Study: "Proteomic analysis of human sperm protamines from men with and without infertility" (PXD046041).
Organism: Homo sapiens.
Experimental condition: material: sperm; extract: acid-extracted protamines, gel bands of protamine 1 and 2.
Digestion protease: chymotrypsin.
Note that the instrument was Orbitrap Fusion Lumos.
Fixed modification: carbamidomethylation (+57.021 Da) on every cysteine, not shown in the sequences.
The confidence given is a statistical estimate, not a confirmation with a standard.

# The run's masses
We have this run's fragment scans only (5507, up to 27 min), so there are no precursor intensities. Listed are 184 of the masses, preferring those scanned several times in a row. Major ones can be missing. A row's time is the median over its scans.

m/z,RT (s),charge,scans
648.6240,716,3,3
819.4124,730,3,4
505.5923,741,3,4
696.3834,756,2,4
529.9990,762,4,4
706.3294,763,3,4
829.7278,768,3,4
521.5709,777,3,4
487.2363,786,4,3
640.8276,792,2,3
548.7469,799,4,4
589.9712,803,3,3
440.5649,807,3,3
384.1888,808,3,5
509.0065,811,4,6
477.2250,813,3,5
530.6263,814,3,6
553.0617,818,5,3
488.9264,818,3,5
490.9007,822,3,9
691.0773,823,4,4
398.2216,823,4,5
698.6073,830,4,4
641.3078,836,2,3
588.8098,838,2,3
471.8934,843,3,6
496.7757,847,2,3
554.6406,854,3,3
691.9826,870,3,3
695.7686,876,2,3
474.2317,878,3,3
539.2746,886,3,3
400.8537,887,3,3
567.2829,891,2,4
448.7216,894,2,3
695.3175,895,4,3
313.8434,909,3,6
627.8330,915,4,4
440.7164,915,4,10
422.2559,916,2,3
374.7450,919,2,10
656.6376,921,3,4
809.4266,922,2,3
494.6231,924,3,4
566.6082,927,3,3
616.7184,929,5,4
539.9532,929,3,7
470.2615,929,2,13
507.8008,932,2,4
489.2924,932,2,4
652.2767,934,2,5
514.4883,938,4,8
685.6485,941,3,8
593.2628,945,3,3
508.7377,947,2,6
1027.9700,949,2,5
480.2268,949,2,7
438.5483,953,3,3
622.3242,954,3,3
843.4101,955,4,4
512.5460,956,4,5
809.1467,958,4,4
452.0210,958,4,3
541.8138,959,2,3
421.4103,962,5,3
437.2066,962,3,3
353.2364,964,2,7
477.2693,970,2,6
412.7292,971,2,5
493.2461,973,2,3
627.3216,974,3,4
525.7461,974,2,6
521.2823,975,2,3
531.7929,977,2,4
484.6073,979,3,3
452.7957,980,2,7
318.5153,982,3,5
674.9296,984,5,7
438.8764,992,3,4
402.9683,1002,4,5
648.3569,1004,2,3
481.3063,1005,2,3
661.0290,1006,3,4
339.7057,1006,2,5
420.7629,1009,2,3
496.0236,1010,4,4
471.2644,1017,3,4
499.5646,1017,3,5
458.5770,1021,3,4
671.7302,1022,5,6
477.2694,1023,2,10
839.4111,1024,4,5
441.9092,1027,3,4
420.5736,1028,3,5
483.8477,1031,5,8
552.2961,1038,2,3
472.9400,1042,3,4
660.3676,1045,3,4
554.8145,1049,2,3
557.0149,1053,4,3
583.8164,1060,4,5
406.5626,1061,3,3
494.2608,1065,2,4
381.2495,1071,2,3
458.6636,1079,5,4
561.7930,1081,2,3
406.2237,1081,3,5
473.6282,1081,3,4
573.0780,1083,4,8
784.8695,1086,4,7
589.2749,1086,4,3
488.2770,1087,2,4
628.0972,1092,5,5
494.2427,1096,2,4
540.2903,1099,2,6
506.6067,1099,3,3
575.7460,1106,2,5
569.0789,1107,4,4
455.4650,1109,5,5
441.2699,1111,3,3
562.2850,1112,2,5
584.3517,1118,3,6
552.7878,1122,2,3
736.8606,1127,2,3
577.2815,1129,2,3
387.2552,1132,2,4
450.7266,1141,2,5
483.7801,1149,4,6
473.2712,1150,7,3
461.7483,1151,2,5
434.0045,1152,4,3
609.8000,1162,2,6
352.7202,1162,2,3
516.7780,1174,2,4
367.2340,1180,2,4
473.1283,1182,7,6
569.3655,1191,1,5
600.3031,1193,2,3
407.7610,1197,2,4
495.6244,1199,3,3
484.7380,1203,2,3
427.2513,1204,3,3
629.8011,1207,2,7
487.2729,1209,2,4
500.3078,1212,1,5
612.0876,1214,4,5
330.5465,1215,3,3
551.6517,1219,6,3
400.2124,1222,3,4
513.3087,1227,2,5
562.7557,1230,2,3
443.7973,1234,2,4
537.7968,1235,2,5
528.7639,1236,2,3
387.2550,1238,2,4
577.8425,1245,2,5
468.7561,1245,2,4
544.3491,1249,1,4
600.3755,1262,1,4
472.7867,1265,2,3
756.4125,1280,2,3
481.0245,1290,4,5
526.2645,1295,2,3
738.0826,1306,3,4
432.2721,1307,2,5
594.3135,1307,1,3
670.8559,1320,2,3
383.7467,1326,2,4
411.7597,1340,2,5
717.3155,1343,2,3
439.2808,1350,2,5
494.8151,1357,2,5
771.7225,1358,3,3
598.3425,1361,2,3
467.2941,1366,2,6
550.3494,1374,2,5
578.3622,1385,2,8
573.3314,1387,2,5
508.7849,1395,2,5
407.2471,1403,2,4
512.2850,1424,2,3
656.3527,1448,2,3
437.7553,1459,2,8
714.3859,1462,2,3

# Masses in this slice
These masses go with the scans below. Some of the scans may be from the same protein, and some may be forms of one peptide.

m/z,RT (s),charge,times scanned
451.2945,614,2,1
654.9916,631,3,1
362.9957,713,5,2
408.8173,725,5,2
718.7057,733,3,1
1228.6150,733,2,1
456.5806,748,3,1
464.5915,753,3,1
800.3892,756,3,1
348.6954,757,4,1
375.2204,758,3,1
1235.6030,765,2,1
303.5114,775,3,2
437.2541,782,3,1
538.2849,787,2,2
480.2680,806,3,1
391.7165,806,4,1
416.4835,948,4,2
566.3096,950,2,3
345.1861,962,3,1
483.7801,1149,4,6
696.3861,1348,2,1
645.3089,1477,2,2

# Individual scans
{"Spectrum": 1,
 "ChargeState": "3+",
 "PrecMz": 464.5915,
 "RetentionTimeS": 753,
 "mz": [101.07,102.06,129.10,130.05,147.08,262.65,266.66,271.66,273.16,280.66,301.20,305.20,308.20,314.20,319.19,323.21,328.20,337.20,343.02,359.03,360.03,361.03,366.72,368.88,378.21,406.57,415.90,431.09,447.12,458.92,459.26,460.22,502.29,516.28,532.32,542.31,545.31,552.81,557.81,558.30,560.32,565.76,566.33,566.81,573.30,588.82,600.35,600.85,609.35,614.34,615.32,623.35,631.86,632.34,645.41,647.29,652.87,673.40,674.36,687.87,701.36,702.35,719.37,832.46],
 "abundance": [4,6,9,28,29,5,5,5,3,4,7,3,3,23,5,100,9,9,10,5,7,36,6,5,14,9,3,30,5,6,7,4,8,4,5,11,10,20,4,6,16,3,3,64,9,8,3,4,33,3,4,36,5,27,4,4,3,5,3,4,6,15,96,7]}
Top hit: SKRSTISSREIQ, very strong
Protein: Histone H2B type 1-A (H2BC1, Q96A08)
Fragment ions:
101.07,Imm-Q
102.06,Imm-E
130.05,y_1-NH3
147.08,y_1
271.66,b_5-H2O++
273.16,y_4++
280.66,b_5++
328.20,b_6-H2O++
337.20,b_6++
458.92,precursor-NH3+++
459.26,precursor-NH3+++ iso1
460.22,internal-SSRE
502.29,b_9++
532.32,a_5
542.31,b_5-H2O
545.31,y_4
557.81,b_10-H2O++
558.30,b_10-NH3++
560.32,b_5
566.81,b_10++
588.82,y_10++
614.34,b_11-H2O++
615.32,y_5-NH3
623.35,b_11++
632.34,y_5
645.41,a_6
652.87,y_11++
673.40,b_6
701.36,y_6-H2O
702.35,y_6-NH3
719.37,y_6
832.46,y_7

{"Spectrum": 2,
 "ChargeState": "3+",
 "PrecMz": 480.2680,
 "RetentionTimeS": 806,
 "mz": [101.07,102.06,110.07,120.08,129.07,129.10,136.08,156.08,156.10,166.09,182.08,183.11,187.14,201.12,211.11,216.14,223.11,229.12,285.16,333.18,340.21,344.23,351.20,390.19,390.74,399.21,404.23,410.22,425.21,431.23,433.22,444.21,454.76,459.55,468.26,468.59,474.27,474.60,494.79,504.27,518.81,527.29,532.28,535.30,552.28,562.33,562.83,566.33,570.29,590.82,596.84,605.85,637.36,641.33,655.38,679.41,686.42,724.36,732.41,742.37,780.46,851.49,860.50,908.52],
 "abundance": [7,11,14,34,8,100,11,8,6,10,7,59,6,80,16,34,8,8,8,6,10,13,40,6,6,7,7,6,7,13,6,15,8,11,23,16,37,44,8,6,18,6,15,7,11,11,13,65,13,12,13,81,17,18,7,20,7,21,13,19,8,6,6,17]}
Top hit: EVSSKGATISKKGF, very strong
Protein: Histone H2B type 1-A (H2BC1, Q96A08)
Fragment ions:
101.07,internal-GA-CO
102.06,a_1
120.08,Imm-F
129.07,internal-GA
166.09,y_1
201.12,a_2
211.11,b_2-H2O
216.14,internal-SK
223.11,y_2
229.12,b_2
340.21,y_6++
344.23,internal-SKK
351.20,y_3
390.74,y_7++
404.23,y_12+++
454.76,y_9++
474.27,precursor-H2O+++
474.60,precursor-H2O+++ iso1
518.81,y_10++
562.33,y_11++
562.83,y_11++ iso1
566.33,y_5
570.29,b_6-H2O
596.84,y_12-H2O++
605.85,y_12++
637.36,b_13++
641.33,b_7-H2O
655.38,y_13++
679.41,y_6
742.37,b_8-H2O
780.46,y_7
851.49,y_8
908.52,y_9

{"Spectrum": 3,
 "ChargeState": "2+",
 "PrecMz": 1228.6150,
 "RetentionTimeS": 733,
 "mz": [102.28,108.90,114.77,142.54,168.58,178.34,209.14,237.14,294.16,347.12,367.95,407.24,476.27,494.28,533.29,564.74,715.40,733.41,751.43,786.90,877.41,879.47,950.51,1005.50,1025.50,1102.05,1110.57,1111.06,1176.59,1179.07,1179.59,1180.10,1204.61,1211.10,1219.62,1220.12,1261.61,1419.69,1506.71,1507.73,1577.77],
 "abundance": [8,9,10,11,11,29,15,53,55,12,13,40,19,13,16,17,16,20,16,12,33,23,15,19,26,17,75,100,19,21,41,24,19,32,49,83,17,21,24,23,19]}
Top hit: VHGLSKEQASASGAQKGRTQGGSQS, very strong
Protein: Semenogelin-2 (SEMG2, Q02383)
Fragment ions:
209.14,a_2
237.14,b_2
294.16,b_3
407.24,b_4
476.27,b_5-H2O
494.28,b_5
733.41,b_7-H2O
877.41,y_9
879.47,b_8
950.51,b_9
1005.50,y_10
1025.50,y_21++
1102.05,y_23-NH3++
1110.57,y_23++
1179.07,y_24++
1204.61,y_12
1219.62,precursor-H2O++
1220.12,precursor-NH3++
1261.61,y_13
1419.69,y_15
1506.71,y_16
1577.77,y_17

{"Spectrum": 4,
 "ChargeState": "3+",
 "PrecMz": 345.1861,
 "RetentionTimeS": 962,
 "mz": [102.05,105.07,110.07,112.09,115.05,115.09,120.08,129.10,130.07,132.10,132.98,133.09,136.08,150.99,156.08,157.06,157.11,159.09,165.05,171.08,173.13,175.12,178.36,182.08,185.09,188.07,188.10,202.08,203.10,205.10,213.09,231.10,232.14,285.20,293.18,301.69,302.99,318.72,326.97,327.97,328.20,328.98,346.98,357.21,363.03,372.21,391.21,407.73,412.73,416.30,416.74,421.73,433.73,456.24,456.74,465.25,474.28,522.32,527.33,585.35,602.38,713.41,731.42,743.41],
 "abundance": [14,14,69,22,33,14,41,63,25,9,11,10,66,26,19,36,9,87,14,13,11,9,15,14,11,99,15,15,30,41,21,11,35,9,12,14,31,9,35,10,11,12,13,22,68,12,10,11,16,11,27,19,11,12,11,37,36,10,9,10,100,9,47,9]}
Top hit: SNTEKRLW, very strong
Protein: Semenogelin-2 (SEMG2, Q02383)
Fragment ions:
102.05,Imm-E
112.09,Imm-R-NH3
159.09,Imm-W
202.08,b_2
205.10,y_1
293.18,y_4-NH3++
301.69,y_4++
357.21,y_5-H2O++
407.73,y_6-H2O++
416.74,y_6++
465.25,y_7-NH3++
474.28,y_3
527.33,internal-EKRL
585.35,y_4-NH3
602.38,y_4
713.41,y_5-H2O
731.42,y_5

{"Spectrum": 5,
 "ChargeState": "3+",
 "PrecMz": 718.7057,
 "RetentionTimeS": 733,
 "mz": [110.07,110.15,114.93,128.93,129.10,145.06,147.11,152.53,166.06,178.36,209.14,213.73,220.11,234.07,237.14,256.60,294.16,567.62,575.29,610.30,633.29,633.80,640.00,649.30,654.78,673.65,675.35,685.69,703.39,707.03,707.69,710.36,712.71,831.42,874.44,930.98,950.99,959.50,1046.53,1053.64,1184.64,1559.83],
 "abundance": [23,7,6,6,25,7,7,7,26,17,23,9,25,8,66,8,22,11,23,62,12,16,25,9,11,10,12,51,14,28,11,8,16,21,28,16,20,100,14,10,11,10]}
Relative to scan 3, the neutral mass is about 302.12 Da lighter. Shared peaks include scan 3's b_2 and b_3. Shifted by that mass, divided by the ion's charge: that scan's y_9 to 575.29 (y_6 here), y_10 to 703.39 (y_7 here), y_13 to 959.50 (y_10 here), y_21++ to 874.44 (y_18++ here).
Top hit: VHGLSKEQASASGAQKGRTQGG, strong
Protein: Semenogelin-2 (SEMG2, Q02383)
Fragment ions:
110.07,Imm-H
145.06,internal-SG
209.14,a_2
237.14,b_2
294.16,b_3
575.29,y_6
640.00,y_20+++
685.69,y_21+++
703.39,y_7
712.71,precursor-H2O+++
874.44,y_18++
930.98,y_19++
950.99,y_20-NH3++
959.50,y_10
1046.53,y_11

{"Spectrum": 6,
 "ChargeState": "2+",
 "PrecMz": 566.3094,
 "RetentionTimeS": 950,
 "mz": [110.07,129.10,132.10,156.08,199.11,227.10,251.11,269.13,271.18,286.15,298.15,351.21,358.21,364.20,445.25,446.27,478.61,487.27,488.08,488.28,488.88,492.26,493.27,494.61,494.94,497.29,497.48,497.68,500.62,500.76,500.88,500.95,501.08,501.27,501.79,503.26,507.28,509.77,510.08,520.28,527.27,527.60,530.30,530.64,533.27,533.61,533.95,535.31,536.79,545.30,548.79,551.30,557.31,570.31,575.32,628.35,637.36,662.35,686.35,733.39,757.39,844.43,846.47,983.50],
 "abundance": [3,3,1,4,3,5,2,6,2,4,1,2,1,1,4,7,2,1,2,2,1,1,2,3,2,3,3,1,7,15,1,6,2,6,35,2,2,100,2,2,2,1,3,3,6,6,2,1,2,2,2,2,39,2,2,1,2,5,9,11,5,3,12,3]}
Top hit: ERIASEASRL, very strong
Protein: Histone H2B type 1-A (H2BC1, Q96A08) (or a close relative)
Fragment ions:
132.10,y_1
269.13,b_2-NH3
271.18,y_2-NH3
286.15,b_2
358.21,y_3-NH3
446.27,y_4
493.27,y_9-NH3++
500.76,b_9++
501.79,y_9++
557.31,b_5
575.32,y_5
662.35,y_6
686.35,b_6
733.39,y_7
757.39,b_7
844.43,b_8
846.47,y_8
983.50,b_9-NH3

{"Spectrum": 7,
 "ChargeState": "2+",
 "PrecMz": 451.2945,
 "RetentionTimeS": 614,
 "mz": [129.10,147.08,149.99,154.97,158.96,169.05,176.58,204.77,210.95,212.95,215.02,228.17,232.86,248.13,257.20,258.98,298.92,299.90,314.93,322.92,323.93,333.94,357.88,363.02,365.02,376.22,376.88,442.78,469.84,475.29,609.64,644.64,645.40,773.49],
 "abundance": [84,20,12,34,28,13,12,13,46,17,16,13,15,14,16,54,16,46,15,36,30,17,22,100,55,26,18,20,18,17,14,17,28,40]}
Top hit: KKAVTKVQ, weak; or KKAVVKTQ, very weak
Different peptides fit this precursor.
Fragment ions (first sequence):
147.08,y_1
257.20,b_2
442.78,precursor-NH3++
475.29,y_4
645.40,y_6
773.49,y_7

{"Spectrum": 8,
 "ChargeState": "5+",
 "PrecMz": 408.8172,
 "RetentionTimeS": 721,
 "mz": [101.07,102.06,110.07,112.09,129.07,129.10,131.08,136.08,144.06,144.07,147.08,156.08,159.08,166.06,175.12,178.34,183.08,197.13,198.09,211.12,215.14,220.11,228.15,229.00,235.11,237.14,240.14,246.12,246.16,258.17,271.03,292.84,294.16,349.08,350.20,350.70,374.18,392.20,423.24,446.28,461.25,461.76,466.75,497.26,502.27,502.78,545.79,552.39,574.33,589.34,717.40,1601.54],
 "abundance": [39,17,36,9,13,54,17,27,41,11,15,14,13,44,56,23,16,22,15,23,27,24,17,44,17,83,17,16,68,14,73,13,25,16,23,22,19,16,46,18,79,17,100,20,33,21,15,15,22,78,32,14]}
Against scan 5, the neutral mass is about 114.05 Da lighter. The peaks in common include scan 5's b_2 and b_3. Shifted by that mass: scan 5's y_6 to 461.25 (y_4 here), y_7 to 589.34 (y_5 here).
Top hit: VHGLSKEQASASGAQKGRTQ, very strong
Protein: Semenogelin-2 (SEMG2, Q02383)
Fragment ions:
101.07,Imm-Q
102.06,Imm-E
110.07,Imm-H
112.09,Imm-R-NH3
129.07,y_1-H2O
147.08,y_1
237.14,b_2
294.16,b_3
350.20,y_6-H2O++
350.70,y_6-NH3++
423.24,y_8++
461.25,y_4
466.75,y_9++
502.27,y_10++
545.79,y_11++
589.34,y_5
717.40,y_6

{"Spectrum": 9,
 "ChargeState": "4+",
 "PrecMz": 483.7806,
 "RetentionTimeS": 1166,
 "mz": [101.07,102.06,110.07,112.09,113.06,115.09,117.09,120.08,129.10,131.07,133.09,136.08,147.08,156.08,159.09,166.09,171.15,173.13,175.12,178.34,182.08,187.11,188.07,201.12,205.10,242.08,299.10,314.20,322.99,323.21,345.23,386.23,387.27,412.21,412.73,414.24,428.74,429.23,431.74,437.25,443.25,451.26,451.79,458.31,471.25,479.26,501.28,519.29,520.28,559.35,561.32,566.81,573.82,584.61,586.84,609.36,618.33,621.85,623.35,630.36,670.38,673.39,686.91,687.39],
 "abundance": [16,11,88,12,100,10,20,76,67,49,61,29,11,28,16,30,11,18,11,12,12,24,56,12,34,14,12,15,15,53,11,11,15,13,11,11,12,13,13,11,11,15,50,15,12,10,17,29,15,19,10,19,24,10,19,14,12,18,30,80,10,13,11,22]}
Top hit: SKRSTISSREIQTAVRL, very strong
Protein: Histone H2B type 1-A (H2BC1, Q96A08)
Fragment ions:
101.07,Imm-Q
102.06,Imm-E
112.09,Imm-R-NH3
387.27,y_3
458.31,y_4
559.35,y_5
566.81,b_10++
586.84,y_10++
621.85,y_11-NH3++
623.35,b_11++
630.36,y_11++
670.38,y_6-NH3
686.91,y_12++
687.39,b_12++

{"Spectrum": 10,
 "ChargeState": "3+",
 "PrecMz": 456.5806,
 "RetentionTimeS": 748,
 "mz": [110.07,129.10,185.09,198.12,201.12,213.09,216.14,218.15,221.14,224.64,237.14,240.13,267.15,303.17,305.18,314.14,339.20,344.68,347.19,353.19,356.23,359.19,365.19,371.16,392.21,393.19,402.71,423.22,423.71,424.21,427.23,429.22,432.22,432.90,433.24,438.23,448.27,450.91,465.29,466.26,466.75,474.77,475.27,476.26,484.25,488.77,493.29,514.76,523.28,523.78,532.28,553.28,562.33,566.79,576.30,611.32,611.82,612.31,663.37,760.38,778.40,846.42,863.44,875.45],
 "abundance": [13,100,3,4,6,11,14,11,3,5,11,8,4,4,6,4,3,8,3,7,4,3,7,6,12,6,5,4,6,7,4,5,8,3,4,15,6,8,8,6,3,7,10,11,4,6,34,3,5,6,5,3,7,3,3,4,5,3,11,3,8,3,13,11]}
Top hit: KQVHPDTGISSKA, very strong
Protein: Histone H2B type 1-A (H2BC1, Q96A08) (or a close relative)
Fragment ions:
110.07,Imm-H
185.09,internal-PD-CO
198.12,internal-SK-H2O
201.12,y_2-NH3
213.09,internal-PD
216.14,internal-SK
218.15,y_2
237.14,internal-VH
240.13,b_2-NH3
303.17,internal-SSK
305.18,y_3
314.14,internal-PDT
339.20,b_3-NH3
344.68,b_6-NH3++
353.19,b_6++
356.23,b_3
359.19,internal-TGIS
365.19,internal-QVH
371.16,internal-PDTG
392.21,y_4
423.22,b_8-H2O++
423.71,b_8-NH3++
429.22,y_9-H2O++
432.22,b_8++
438.23,y_9++
450.91,precursor-NH3+++
465.29,a_4
475.27,b_4-H2O
476.26,b_4-NH3
488.77,b_9++
493.29,b_4
523.28,b_10-H2O++
523.78,b_10-H2O++ iso1
532.28,b_10++
562.33,y_6
566.79,b_11-H2O++
611.32,y_12-H2O++
611.82,y_12-NH3++
663.37,y_7
760.38,y_8-H2O
778.40,y_8
846.42,b_8-NH3
863.44,b_8
875.45,y_9

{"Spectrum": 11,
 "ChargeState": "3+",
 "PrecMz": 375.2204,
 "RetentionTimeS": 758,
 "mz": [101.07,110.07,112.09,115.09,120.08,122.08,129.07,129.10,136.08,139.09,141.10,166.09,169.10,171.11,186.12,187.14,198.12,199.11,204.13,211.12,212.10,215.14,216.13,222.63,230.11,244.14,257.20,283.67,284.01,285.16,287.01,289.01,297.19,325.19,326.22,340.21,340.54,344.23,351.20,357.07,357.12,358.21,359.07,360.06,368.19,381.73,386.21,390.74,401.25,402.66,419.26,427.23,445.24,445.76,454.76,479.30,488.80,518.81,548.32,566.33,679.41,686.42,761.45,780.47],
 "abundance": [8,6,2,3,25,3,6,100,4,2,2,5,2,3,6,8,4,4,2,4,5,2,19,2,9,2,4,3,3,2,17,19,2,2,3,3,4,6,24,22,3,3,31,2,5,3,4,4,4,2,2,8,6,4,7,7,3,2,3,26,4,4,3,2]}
Compared with scan 2, this peptide measures about 315.14 Da lighter. Shared peaks include that scan's y_3, y_5, y_6, y_6++, y_7, y_7++, y_9++ and y_10++.
Top hit: SKGATISKKGF, very strong
Protein: Histone H2B type 1-A (H2BC1, Q96A08)
Fragment ions:
120.08,Imm-F
166.09,y_1
198.12,b_2-H2O
199.11,b_2-NH3
212.10,internal-GAT-H2O
216.13,b_2
230.11,internal-GAT
283.67,y_5++
326.22,internal-SKK-H2O
340.21,y_6++
344.23,internal-SKK
351.20,y_3
358.21,internal-KGAT
381.73,y_7-H2O++
390.74,y_7++
401.25,internal-SKKG
427.23,b_5-H2O
445.24,b_5
445.76,y_9-H2O++
454.76,y_9++
479.30,y_4
518.81,y_10++
548.32,y_5-H2O
566.33,y_5
679.41,y_6
780.47,y_7

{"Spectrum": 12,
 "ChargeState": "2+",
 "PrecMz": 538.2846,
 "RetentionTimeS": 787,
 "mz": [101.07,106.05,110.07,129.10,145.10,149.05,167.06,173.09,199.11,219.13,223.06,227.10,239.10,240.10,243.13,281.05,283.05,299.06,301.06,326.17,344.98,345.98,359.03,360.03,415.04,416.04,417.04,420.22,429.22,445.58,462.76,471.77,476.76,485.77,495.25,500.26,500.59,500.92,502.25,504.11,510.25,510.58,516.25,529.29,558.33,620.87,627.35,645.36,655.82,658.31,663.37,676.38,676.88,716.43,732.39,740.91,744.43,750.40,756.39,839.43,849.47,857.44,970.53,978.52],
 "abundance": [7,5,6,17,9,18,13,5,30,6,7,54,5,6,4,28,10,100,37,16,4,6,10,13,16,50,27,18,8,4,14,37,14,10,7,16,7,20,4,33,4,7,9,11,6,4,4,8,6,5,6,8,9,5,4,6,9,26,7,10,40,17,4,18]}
Top hit: PEVSSKGATIS, very strong
Protein: Histone H2B type 1-A (H2BC1, Q96A08)
Fragment ions:
106.05,y_1
199.11,a_2
219.13,y_2
227.10,b_2
326.17,b_3
420.22,b_9-H2O++
429.22,b_9++
476.76,b_10-H2O++
485.77,b_10++
529.29,precursor-H2O++
558.33,y_6-H2O
645.36,y_7-H2O
663.37,y_7
732.39,y_8-H2O
750.40,y_8
756.39,b_8
839.43,b_9-H2O
849.47,y_9
857.44,b_9
970.53,b_10
978.52,y_10

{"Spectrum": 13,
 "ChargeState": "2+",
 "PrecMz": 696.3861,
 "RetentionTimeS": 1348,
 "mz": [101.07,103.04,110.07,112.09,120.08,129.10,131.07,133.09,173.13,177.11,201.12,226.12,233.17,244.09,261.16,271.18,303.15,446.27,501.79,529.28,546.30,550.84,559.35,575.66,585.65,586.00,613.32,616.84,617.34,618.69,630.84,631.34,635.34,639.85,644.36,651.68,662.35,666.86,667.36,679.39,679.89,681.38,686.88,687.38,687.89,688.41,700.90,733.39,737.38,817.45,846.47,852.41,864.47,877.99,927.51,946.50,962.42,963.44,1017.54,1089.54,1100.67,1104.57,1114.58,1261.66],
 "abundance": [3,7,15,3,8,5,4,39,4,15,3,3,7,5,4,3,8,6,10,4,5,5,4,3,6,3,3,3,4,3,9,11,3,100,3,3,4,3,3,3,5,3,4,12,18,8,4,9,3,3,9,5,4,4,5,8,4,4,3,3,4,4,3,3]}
Compared with scan 6, the neutral mass is about 260.15 Da heavier. Shared peaks include scan 6's y_4, y_6, y_7, y_8 and y_9++. Shifted by that mass: that scan's b_2 to 546.30 (b_4 here), b_5 to 817.45 (b_7 here), b_6 to 946.50 (b_8 here), b_7 to 1017.54 (b_9 here), b_8 to 1104.57 (b_10 here).
Top hit: IFERIASEASRL, very strong
Protein: Histone H2B type 1-A (H2BC1, Q96A08) (or a close relative)
Fragment ions:
112.09,Imm-R-NH3
120.08,Imm-F
233.17,a_2
261.16,b_2
271.18,y_2-NH3
446.27,y_4
501.79,y_9++
529.28,b_4-NH3
546.30,b_4
630.84,b_11++
631.34,b_11++ iso1
639.85,y_11++
662.35,y_6
687.38,precursor-H2O++
733.39,y_7
817.45,b_7
846.47,y_8
946.50,b_8
1017.54,b_9
1104.57,b_10
1114.58,y_10-NH3
1261.66,y_11-NH3

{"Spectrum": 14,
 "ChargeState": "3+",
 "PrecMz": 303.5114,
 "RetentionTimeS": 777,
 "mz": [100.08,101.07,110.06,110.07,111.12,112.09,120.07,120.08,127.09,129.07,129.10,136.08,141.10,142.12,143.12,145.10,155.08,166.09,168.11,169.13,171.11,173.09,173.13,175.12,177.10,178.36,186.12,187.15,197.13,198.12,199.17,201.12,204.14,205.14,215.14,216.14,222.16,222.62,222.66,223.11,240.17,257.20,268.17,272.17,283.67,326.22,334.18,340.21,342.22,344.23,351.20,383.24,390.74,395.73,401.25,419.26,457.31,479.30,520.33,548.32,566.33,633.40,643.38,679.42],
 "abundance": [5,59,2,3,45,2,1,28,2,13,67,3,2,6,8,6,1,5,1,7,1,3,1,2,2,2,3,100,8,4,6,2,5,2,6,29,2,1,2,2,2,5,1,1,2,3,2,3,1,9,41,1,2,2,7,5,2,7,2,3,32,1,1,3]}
Relative to scan 11, this peptide measures about 215.13 Da lighter. Shared peaks include that scan's y_1, y_3, y_4, y_5, y_5++, y_6, y_6++ and y_7++.
Top hit: GATISKKGF, very strong
Protein: Histone H2B type 1-A (H2BC1, Q96A08)
Fragment ions:
101.07,a_2
120.08,Imm-F
129.07,b_2
166.09,y_1
223.11,y_2
283.67,y_5++
326.22,internal-SKK-H2O
334.18,y_3-NH3
340.21,y_6++
344.23,internal-SKK
351.20,y_3
390.74,y_7++
401.25,internal-SKKG
457.31,internal-ISKK
479.30,y_4
548.32,y_5-H2O
566.33,y_5
679.42,y_6

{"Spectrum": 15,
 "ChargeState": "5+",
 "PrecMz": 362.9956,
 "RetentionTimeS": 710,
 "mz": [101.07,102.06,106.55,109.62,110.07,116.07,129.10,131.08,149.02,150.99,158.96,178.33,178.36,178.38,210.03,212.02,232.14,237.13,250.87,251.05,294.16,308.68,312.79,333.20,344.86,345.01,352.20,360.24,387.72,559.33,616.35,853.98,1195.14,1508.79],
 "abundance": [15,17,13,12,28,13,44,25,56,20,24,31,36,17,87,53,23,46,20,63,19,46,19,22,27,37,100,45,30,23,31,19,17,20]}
Against scan 8, the neutral mass is about 229.11 Da lighter. Recurring here: that scan's b_2 and b_3. Moved by the same mass, divided by the ion's charge: scan 8's y_4 to 232.14 (y_2 here), y_5 to 360.24 (y_3 here), y_8++ to 308.68 (y_6++ here), y_9++ to 352.20 (y_7++ here), y_10++ to 387.72 (y_8++ here).
Top hit: VHGLSKEQASASGAQKGR, strong
Protein: Semenogelin-2 (SEMG2, Q02383)
Fragment ions:
101.07,Imm-Q
102.06,Imm-E
110.07,Imm-H
232.14,y_2
237.13,b_2
294.16,b_3
308.68,y_6++
352.20,y_7++
360.24,y_3
387.72,y_8++
559.33,y_5
616.35,y_6

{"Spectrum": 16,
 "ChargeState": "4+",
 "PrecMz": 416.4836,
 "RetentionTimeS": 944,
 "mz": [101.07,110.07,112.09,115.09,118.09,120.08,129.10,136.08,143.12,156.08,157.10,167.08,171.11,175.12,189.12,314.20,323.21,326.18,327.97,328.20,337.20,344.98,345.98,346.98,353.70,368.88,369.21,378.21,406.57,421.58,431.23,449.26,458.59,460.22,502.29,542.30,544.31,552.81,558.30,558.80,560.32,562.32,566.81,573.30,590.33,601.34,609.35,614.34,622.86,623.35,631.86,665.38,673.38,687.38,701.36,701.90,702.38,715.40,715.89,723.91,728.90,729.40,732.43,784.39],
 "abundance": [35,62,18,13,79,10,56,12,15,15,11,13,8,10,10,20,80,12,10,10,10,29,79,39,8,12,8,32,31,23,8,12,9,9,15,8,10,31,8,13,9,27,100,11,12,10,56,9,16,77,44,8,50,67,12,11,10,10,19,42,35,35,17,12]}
Relative to scan 9, the neutral mass is about 269.19 Da lighter. Recurring here: scan 9's b_10++, b_11++ and b_12++. Shifted by that mass: scan 9's y_3 to 118.09 (y_1 here), y_4 to 189.12 (y_2 here).
Top hit: SKRSTISSREIQTAV, very strong
Protein: Histone H2B type 1-A (H2BC1, Q96A08)
Fragment ions:
101.07,Imm-Q
112.09,Imm-R-NH3
118.09,y_1
171.11,y_2-H2O
189.12,y_2
328.20,b_6-H2O++
337.20,b_6++
378.21,b_10+++
458.59,b_12+++
460.22,internal-SSRE
502.29,b_9++
542.30,b_5-H2O
558.30,b_10-NH3++
560.32,b_5
566.81,b_10++
614.34,b_11-H2O++
623.35,b_11++
687.38,b_12++
715.40,y_13-H2O++
715.89,y_13-NH3++
728.90,b_13-H2O++
729.40,b_13-H2O++ iso1

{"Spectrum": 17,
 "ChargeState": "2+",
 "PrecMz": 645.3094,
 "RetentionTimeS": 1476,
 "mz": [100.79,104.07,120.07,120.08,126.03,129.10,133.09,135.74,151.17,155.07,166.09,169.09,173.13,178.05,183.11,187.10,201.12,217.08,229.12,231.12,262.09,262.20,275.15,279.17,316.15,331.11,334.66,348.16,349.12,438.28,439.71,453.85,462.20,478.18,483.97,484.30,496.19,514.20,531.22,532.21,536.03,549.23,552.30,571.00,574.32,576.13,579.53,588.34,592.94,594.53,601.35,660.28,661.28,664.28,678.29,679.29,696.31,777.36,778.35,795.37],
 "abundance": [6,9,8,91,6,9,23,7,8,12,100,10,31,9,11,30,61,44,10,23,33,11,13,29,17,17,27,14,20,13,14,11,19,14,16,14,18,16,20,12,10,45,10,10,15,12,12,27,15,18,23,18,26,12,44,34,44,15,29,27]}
Top hit: SIM[Oxidation]NSFVTDIF, very strong
Protein: Histone H2B type 1-A (H2BC1, Q96A08)
Fragment ions:
120.08,Imm-F
166.09,y_1
173.13,a_2
183.11,b_2-H2O
201.12,b_2
217.08,internal-TD
229.12,internal-DI
262.09,internal-M[Oxidation]N
279.17,y_2
316.15,internal-VTD
331.11,internal-M[Oxidation]NS-H2O
348.16,b_3
349.12,internal-M[Oxidation]NS
462.20,b_4
496.19,internal-M[Oxidation]NSF
531.22,b_5-H2O
532.21,b_5-NH3
549.23,b_5
678.29,b_6-H2O
679.29,b_6-NH3
696.31,b_6
777.36,b_7-H2O
778.35,b_7-NH3
795.37,b_7

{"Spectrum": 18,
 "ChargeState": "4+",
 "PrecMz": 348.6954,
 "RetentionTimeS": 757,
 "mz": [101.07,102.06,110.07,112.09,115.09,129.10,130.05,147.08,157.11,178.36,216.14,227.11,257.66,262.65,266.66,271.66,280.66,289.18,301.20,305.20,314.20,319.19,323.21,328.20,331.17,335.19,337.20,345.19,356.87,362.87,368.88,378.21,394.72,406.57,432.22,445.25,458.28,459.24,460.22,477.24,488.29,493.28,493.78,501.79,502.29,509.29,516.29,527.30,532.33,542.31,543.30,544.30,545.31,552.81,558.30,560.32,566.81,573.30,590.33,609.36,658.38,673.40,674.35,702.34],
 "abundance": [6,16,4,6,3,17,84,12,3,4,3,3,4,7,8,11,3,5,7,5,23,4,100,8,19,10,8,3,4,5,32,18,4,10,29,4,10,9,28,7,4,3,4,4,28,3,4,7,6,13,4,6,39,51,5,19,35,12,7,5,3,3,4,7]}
Same neutral mass as scan 1, in a different charge state and at about the same time. The peaks in common include scan 1's b_5, b_5++, b_6, b_6++, b_9++, b_10++, y_1 and y_4.
Top hit: SKRSTISSREIQ, very strong
Protein: Histone H2B type 1-A (H2BC1, Q96A08)
Fragment ions:
101.07,Imm-Q
102.06,Imm-E
112.09,Imm-R-NH3
130.05,y_1-NH3
147.08,y_1
271.66,b_5-H2O++
280.66,b_5++
328.20,b_6-H2O++
331.17,internal-SSR
335.19,b_9+++
337.20,b_6++
345.19,internal-RST
378.21,b_10+++
458.28,internal-RSTI
460.22,internal-SSRE
493.28,b_9-H2O++
493.78,b_9-NH3++
502.29,b_9++
527.30,y_4-H2O
542.31,b_5-H2O
545.31,y_4
558.30,b_10-NH3++
560.32,b_5
566.81,b_10++
673.40,b_6
702.34,y_6-NH3

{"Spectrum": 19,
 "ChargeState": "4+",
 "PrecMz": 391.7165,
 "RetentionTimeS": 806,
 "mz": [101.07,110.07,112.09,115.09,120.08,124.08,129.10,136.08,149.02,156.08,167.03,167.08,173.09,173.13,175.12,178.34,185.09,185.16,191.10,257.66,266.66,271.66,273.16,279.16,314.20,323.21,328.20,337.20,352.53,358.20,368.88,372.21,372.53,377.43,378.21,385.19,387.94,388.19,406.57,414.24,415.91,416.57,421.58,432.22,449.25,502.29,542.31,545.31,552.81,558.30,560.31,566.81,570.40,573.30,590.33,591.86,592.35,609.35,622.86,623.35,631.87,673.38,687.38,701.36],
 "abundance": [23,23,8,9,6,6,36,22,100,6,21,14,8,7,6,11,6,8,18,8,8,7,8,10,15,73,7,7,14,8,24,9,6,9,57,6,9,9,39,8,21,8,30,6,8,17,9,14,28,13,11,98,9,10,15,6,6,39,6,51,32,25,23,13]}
Relative to scan 16, this peptide measures about 99.07 Da lighter. Shared peaks include that scan's b_5, b_6++, b_9++, b_10++, b_10+++, b_11++ and b_12++.
Top hit: SKRSTISSREIQTA, strong
Protein: Histone H2B type 1-A (H2BC1, Q96A08)
Fragment ions:
101.07,Imm-Q
112.09,Imm-R-NH3
173.09,y_2-H2O
191.10,y_2
271.66,b_5-H2O++
328.20,b_6-H2O++
337.20,b_6++
372.21,b_7-NH3++
378.21,b_10+++
414.24,y_4-H2O
415.91,b_11+++
502.29,b_9++
542.31,b_5-H2O
558.30,b_10-NH3++
560.31,b_5
566.81,b_10++
623.35,b_11++
687.38,b_12++

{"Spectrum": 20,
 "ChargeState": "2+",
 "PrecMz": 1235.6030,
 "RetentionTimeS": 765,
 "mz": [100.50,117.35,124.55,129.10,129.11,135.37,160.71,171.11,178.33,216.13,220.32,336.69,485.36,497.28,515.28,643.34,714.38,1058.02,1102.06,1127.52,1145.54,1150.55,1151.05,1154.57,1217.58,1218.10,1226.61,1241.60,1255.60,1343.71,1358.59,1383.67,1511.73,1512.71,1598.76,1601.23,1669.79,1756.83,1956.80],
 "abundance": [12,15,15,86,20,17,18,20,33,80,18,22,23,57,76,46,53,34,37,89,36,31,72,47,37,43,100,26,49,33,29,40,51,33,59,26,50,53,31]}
Top hit: GLSKEQASASGAQKGRTQGGSQSSY, strong
Protein: Semenogelin-2 (SEMG2, Q02383)
Fragment ions:
171.11,b_2
216.13,internal-SK
497.28,b_5-H2O
515.28,b_5
643.34,b_6
714.38,b_7
1058.02,b_22++
1127.52,y_11
1150.55,y_23++
1151.05,y_23++ iso1
1226.61,precursor-H2O++
1255.60,y_12
1343.71,b_14
1383.67,y_13
1511.73,y_15
1598.76,y_16
1669.79,y_17
1756.83,y_18

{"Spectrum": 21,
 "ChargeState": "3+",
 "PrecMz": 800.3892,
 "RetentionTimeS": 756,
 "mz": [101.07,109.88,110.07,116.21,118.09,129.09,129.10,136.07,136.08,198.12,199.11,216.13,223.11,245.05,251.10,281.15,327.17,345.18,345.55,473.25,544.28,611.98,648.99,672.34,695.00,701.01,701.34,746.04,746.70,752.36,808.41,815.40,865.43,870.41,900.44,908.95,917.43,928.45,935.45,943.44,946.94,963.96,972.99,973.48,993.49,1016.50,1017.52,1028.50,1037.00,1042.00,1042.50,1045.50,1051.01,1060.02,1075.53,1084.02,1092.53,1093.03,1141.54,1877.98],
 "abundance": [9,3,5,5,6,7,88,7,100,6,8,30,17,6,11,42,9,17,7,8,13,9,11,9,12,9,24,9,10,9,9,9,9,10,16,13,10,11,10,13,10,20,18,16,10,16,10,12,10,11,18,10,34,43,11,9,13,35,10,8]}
Top hit: SKEQASASGAQKGRTQGGSQSSYV, very strong
Protein: Semenogelin-2 (SEMG2, Q02383)
Fragment ions:
101.07,Imm-Q
118.09,y_1
136.08,Imm-Y
198.12,b_2-H2O
199.11,b_2-NH3
216.13,b_2
223.11,internal-SY-CO
251.10,internal-SY
281.15,y_2
327.17,b_3-H2O
345.18,b_3
544.28,b_5
808.41,b_16++
865.43,b_18++
900.44,b_19-NH3++
908.95,b_19++
917.43,b_10
928.45,y_19++
963.96,y_20++
972.99,b_20++
1016.50,b_21++
1045.50,b_11
1051.01,b_22-H2O++
1060.02,b_22++
1084.02,y_22-NH3++
1092.53,y_22++
1141.54,b_23++

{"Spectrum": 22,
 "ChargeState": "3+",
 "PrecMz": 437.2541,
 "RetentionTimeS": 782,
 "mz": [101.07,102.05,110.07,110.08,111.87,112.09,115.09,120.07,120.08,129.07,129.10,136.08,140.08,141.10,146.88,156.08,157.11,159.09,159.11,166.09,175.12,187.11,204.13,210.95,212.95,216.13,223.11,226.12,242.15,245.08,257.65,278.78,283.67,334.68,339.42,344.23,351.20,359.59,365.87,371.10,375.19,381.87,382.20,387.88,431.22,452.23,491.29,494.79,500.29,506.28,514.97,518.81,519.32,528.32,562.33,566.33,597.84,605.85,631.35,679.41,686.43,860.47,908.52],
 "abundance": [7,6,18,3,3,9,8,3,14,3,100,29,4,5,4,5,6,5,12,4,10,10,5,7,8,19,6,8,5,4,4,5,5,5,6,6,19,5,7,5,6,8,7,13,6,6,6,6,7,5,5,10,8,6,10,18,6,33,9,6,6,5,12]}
Compared with scan 2, the neutral mass is about 129.04 Da lighter. Shared peaks include that scan's y_2, y_3, y_5, y_6, y_9, y_10++, y_11++ and y_12++.
Top hit: VSSKGATISKKGF, very strong
Protein: Histone H2B type 1-A (H2BC1, Q96A08)
Fragment ions:
120.08,Imm-F
159.11,a_2
166.09,y_1
187.11,b_2
223.11,y_2
283.67,y_5++
351.20,y_3
518.81,y_10++
562.33,y_11++
566.33,y_5
605.85,y_12++
631.35,b_7
679.41,y_6
908.52,y_9

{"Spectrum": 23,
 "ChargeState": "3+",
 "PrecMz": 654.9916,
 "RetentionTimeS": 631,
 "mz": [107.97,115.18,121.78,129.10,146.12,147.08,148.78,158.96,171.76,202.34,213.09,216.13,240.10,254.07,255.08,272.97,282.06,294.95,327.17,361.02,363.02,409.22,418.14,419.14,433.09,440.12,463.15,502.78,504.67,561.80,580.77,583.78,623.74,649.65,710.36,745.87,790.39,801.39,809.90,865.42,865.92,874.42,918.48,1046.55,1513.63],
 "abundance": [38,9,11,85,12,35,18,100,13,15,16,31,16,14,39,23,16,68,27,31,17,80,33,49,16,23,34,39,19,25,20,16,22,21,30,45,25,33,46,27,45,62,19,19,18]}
Against scan 21, this peptide measures about 436.19 Da lighter. The peaks in common include scan 21's b_2. Shifted by that mass, divided by the ion's charge: scan 21's y_19++ to 710.36 (y_15++ here), y_20++ to 745.87 (y_16++ here), y_22++ to 874.42 (y_18++ here).
Top hit: SKEQASASGAQKGRTQGGSQ, strong
Protein: Semenogelin-2 (SEMG2, Q02383)
Fragment ions:
147.08,y_1
216.13,b_2
327.17,b_3-H2O
710.36,y_15++
745.87,y_16++
790.39,y_8
801.39,y_17-NH3++
809.90,y_17++
874.42,y_18++
918.48,y_9
1046.55,y_10

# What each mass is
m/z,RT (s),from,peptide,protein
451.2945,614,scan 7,KKAVTKVQ (only a guess),-
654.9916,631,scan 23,SKEQASASGAQKGRTQGGSQ,SEMG2
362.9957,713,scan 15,VHGLSKEQASASGAQKGR,SEMG2
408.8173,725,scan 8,VHGLSKEQASASGAQKGRTQ,SEMG2
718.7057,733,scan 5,VHGLSKEQASASGAQKGRTQGG,SEMG2
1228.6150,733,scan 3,VHGLSKEQASASGAQKGRTQGGSQS,SEMG2
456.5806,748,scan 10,KQVHPDTGISSKA,H2BC1 (or a close relative)
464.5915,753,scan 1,SKRSTISSREIQ,H2BC1
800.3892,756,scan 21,SKEQASASGAQKGRTQGGSQSSYV,SEMG2
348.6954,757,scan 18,SKRSTISSREIQ,H2BC1
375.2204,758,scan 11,SKGATISKKGF,H2BC1
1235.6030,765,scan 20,GLSKEQASASGAQKGRTQGGSQSSY,SEMG2
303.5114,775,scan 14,GATISKKGF,H2BC1
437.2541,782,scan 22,VSSKGATISKKGF,H2BC1
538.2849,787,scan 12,PEVSSKGATIS,H2BC1
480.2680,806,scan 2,EVSSKGATISKKGF,H2BC1
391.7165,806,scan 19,SKRSTISSREIQTA,H2BC1
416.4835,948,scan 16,SKRSTISSREIQTAV,H2BC1
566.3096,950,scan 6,ERIASEASRL,H2BC1 (or a close relative)
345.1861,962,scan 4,SNTEKRLW,SEMG2
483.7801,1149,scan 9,SKRSTISSREIQTAVRL,H2BC1
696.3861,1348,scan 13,IFERIASEASRL,H2BC1 (or a close relative)
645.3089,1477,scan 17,SIM[Oxidation]NSFVTDIF,H2BC1

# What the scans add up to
- Scans 1, 2, 6, 9, 10, 11, 12, 13, 14, 16, 17, 18, 19 and 22: 13 peptides of Histone H2B type 1-A (H2BC1, Q96A08). These scans cover residues 2-16, 48-60, 62-82 and 86-102 of its 127 residues. 3 of the peptides could also come from a close relative.
- Scans 3, 4, 5, 8, 15, 20, 21 and 23: 8 peptides of Semenogelin-2 (SEMG2, Q02383). These scans cover residues 160-195 of its 582 residues.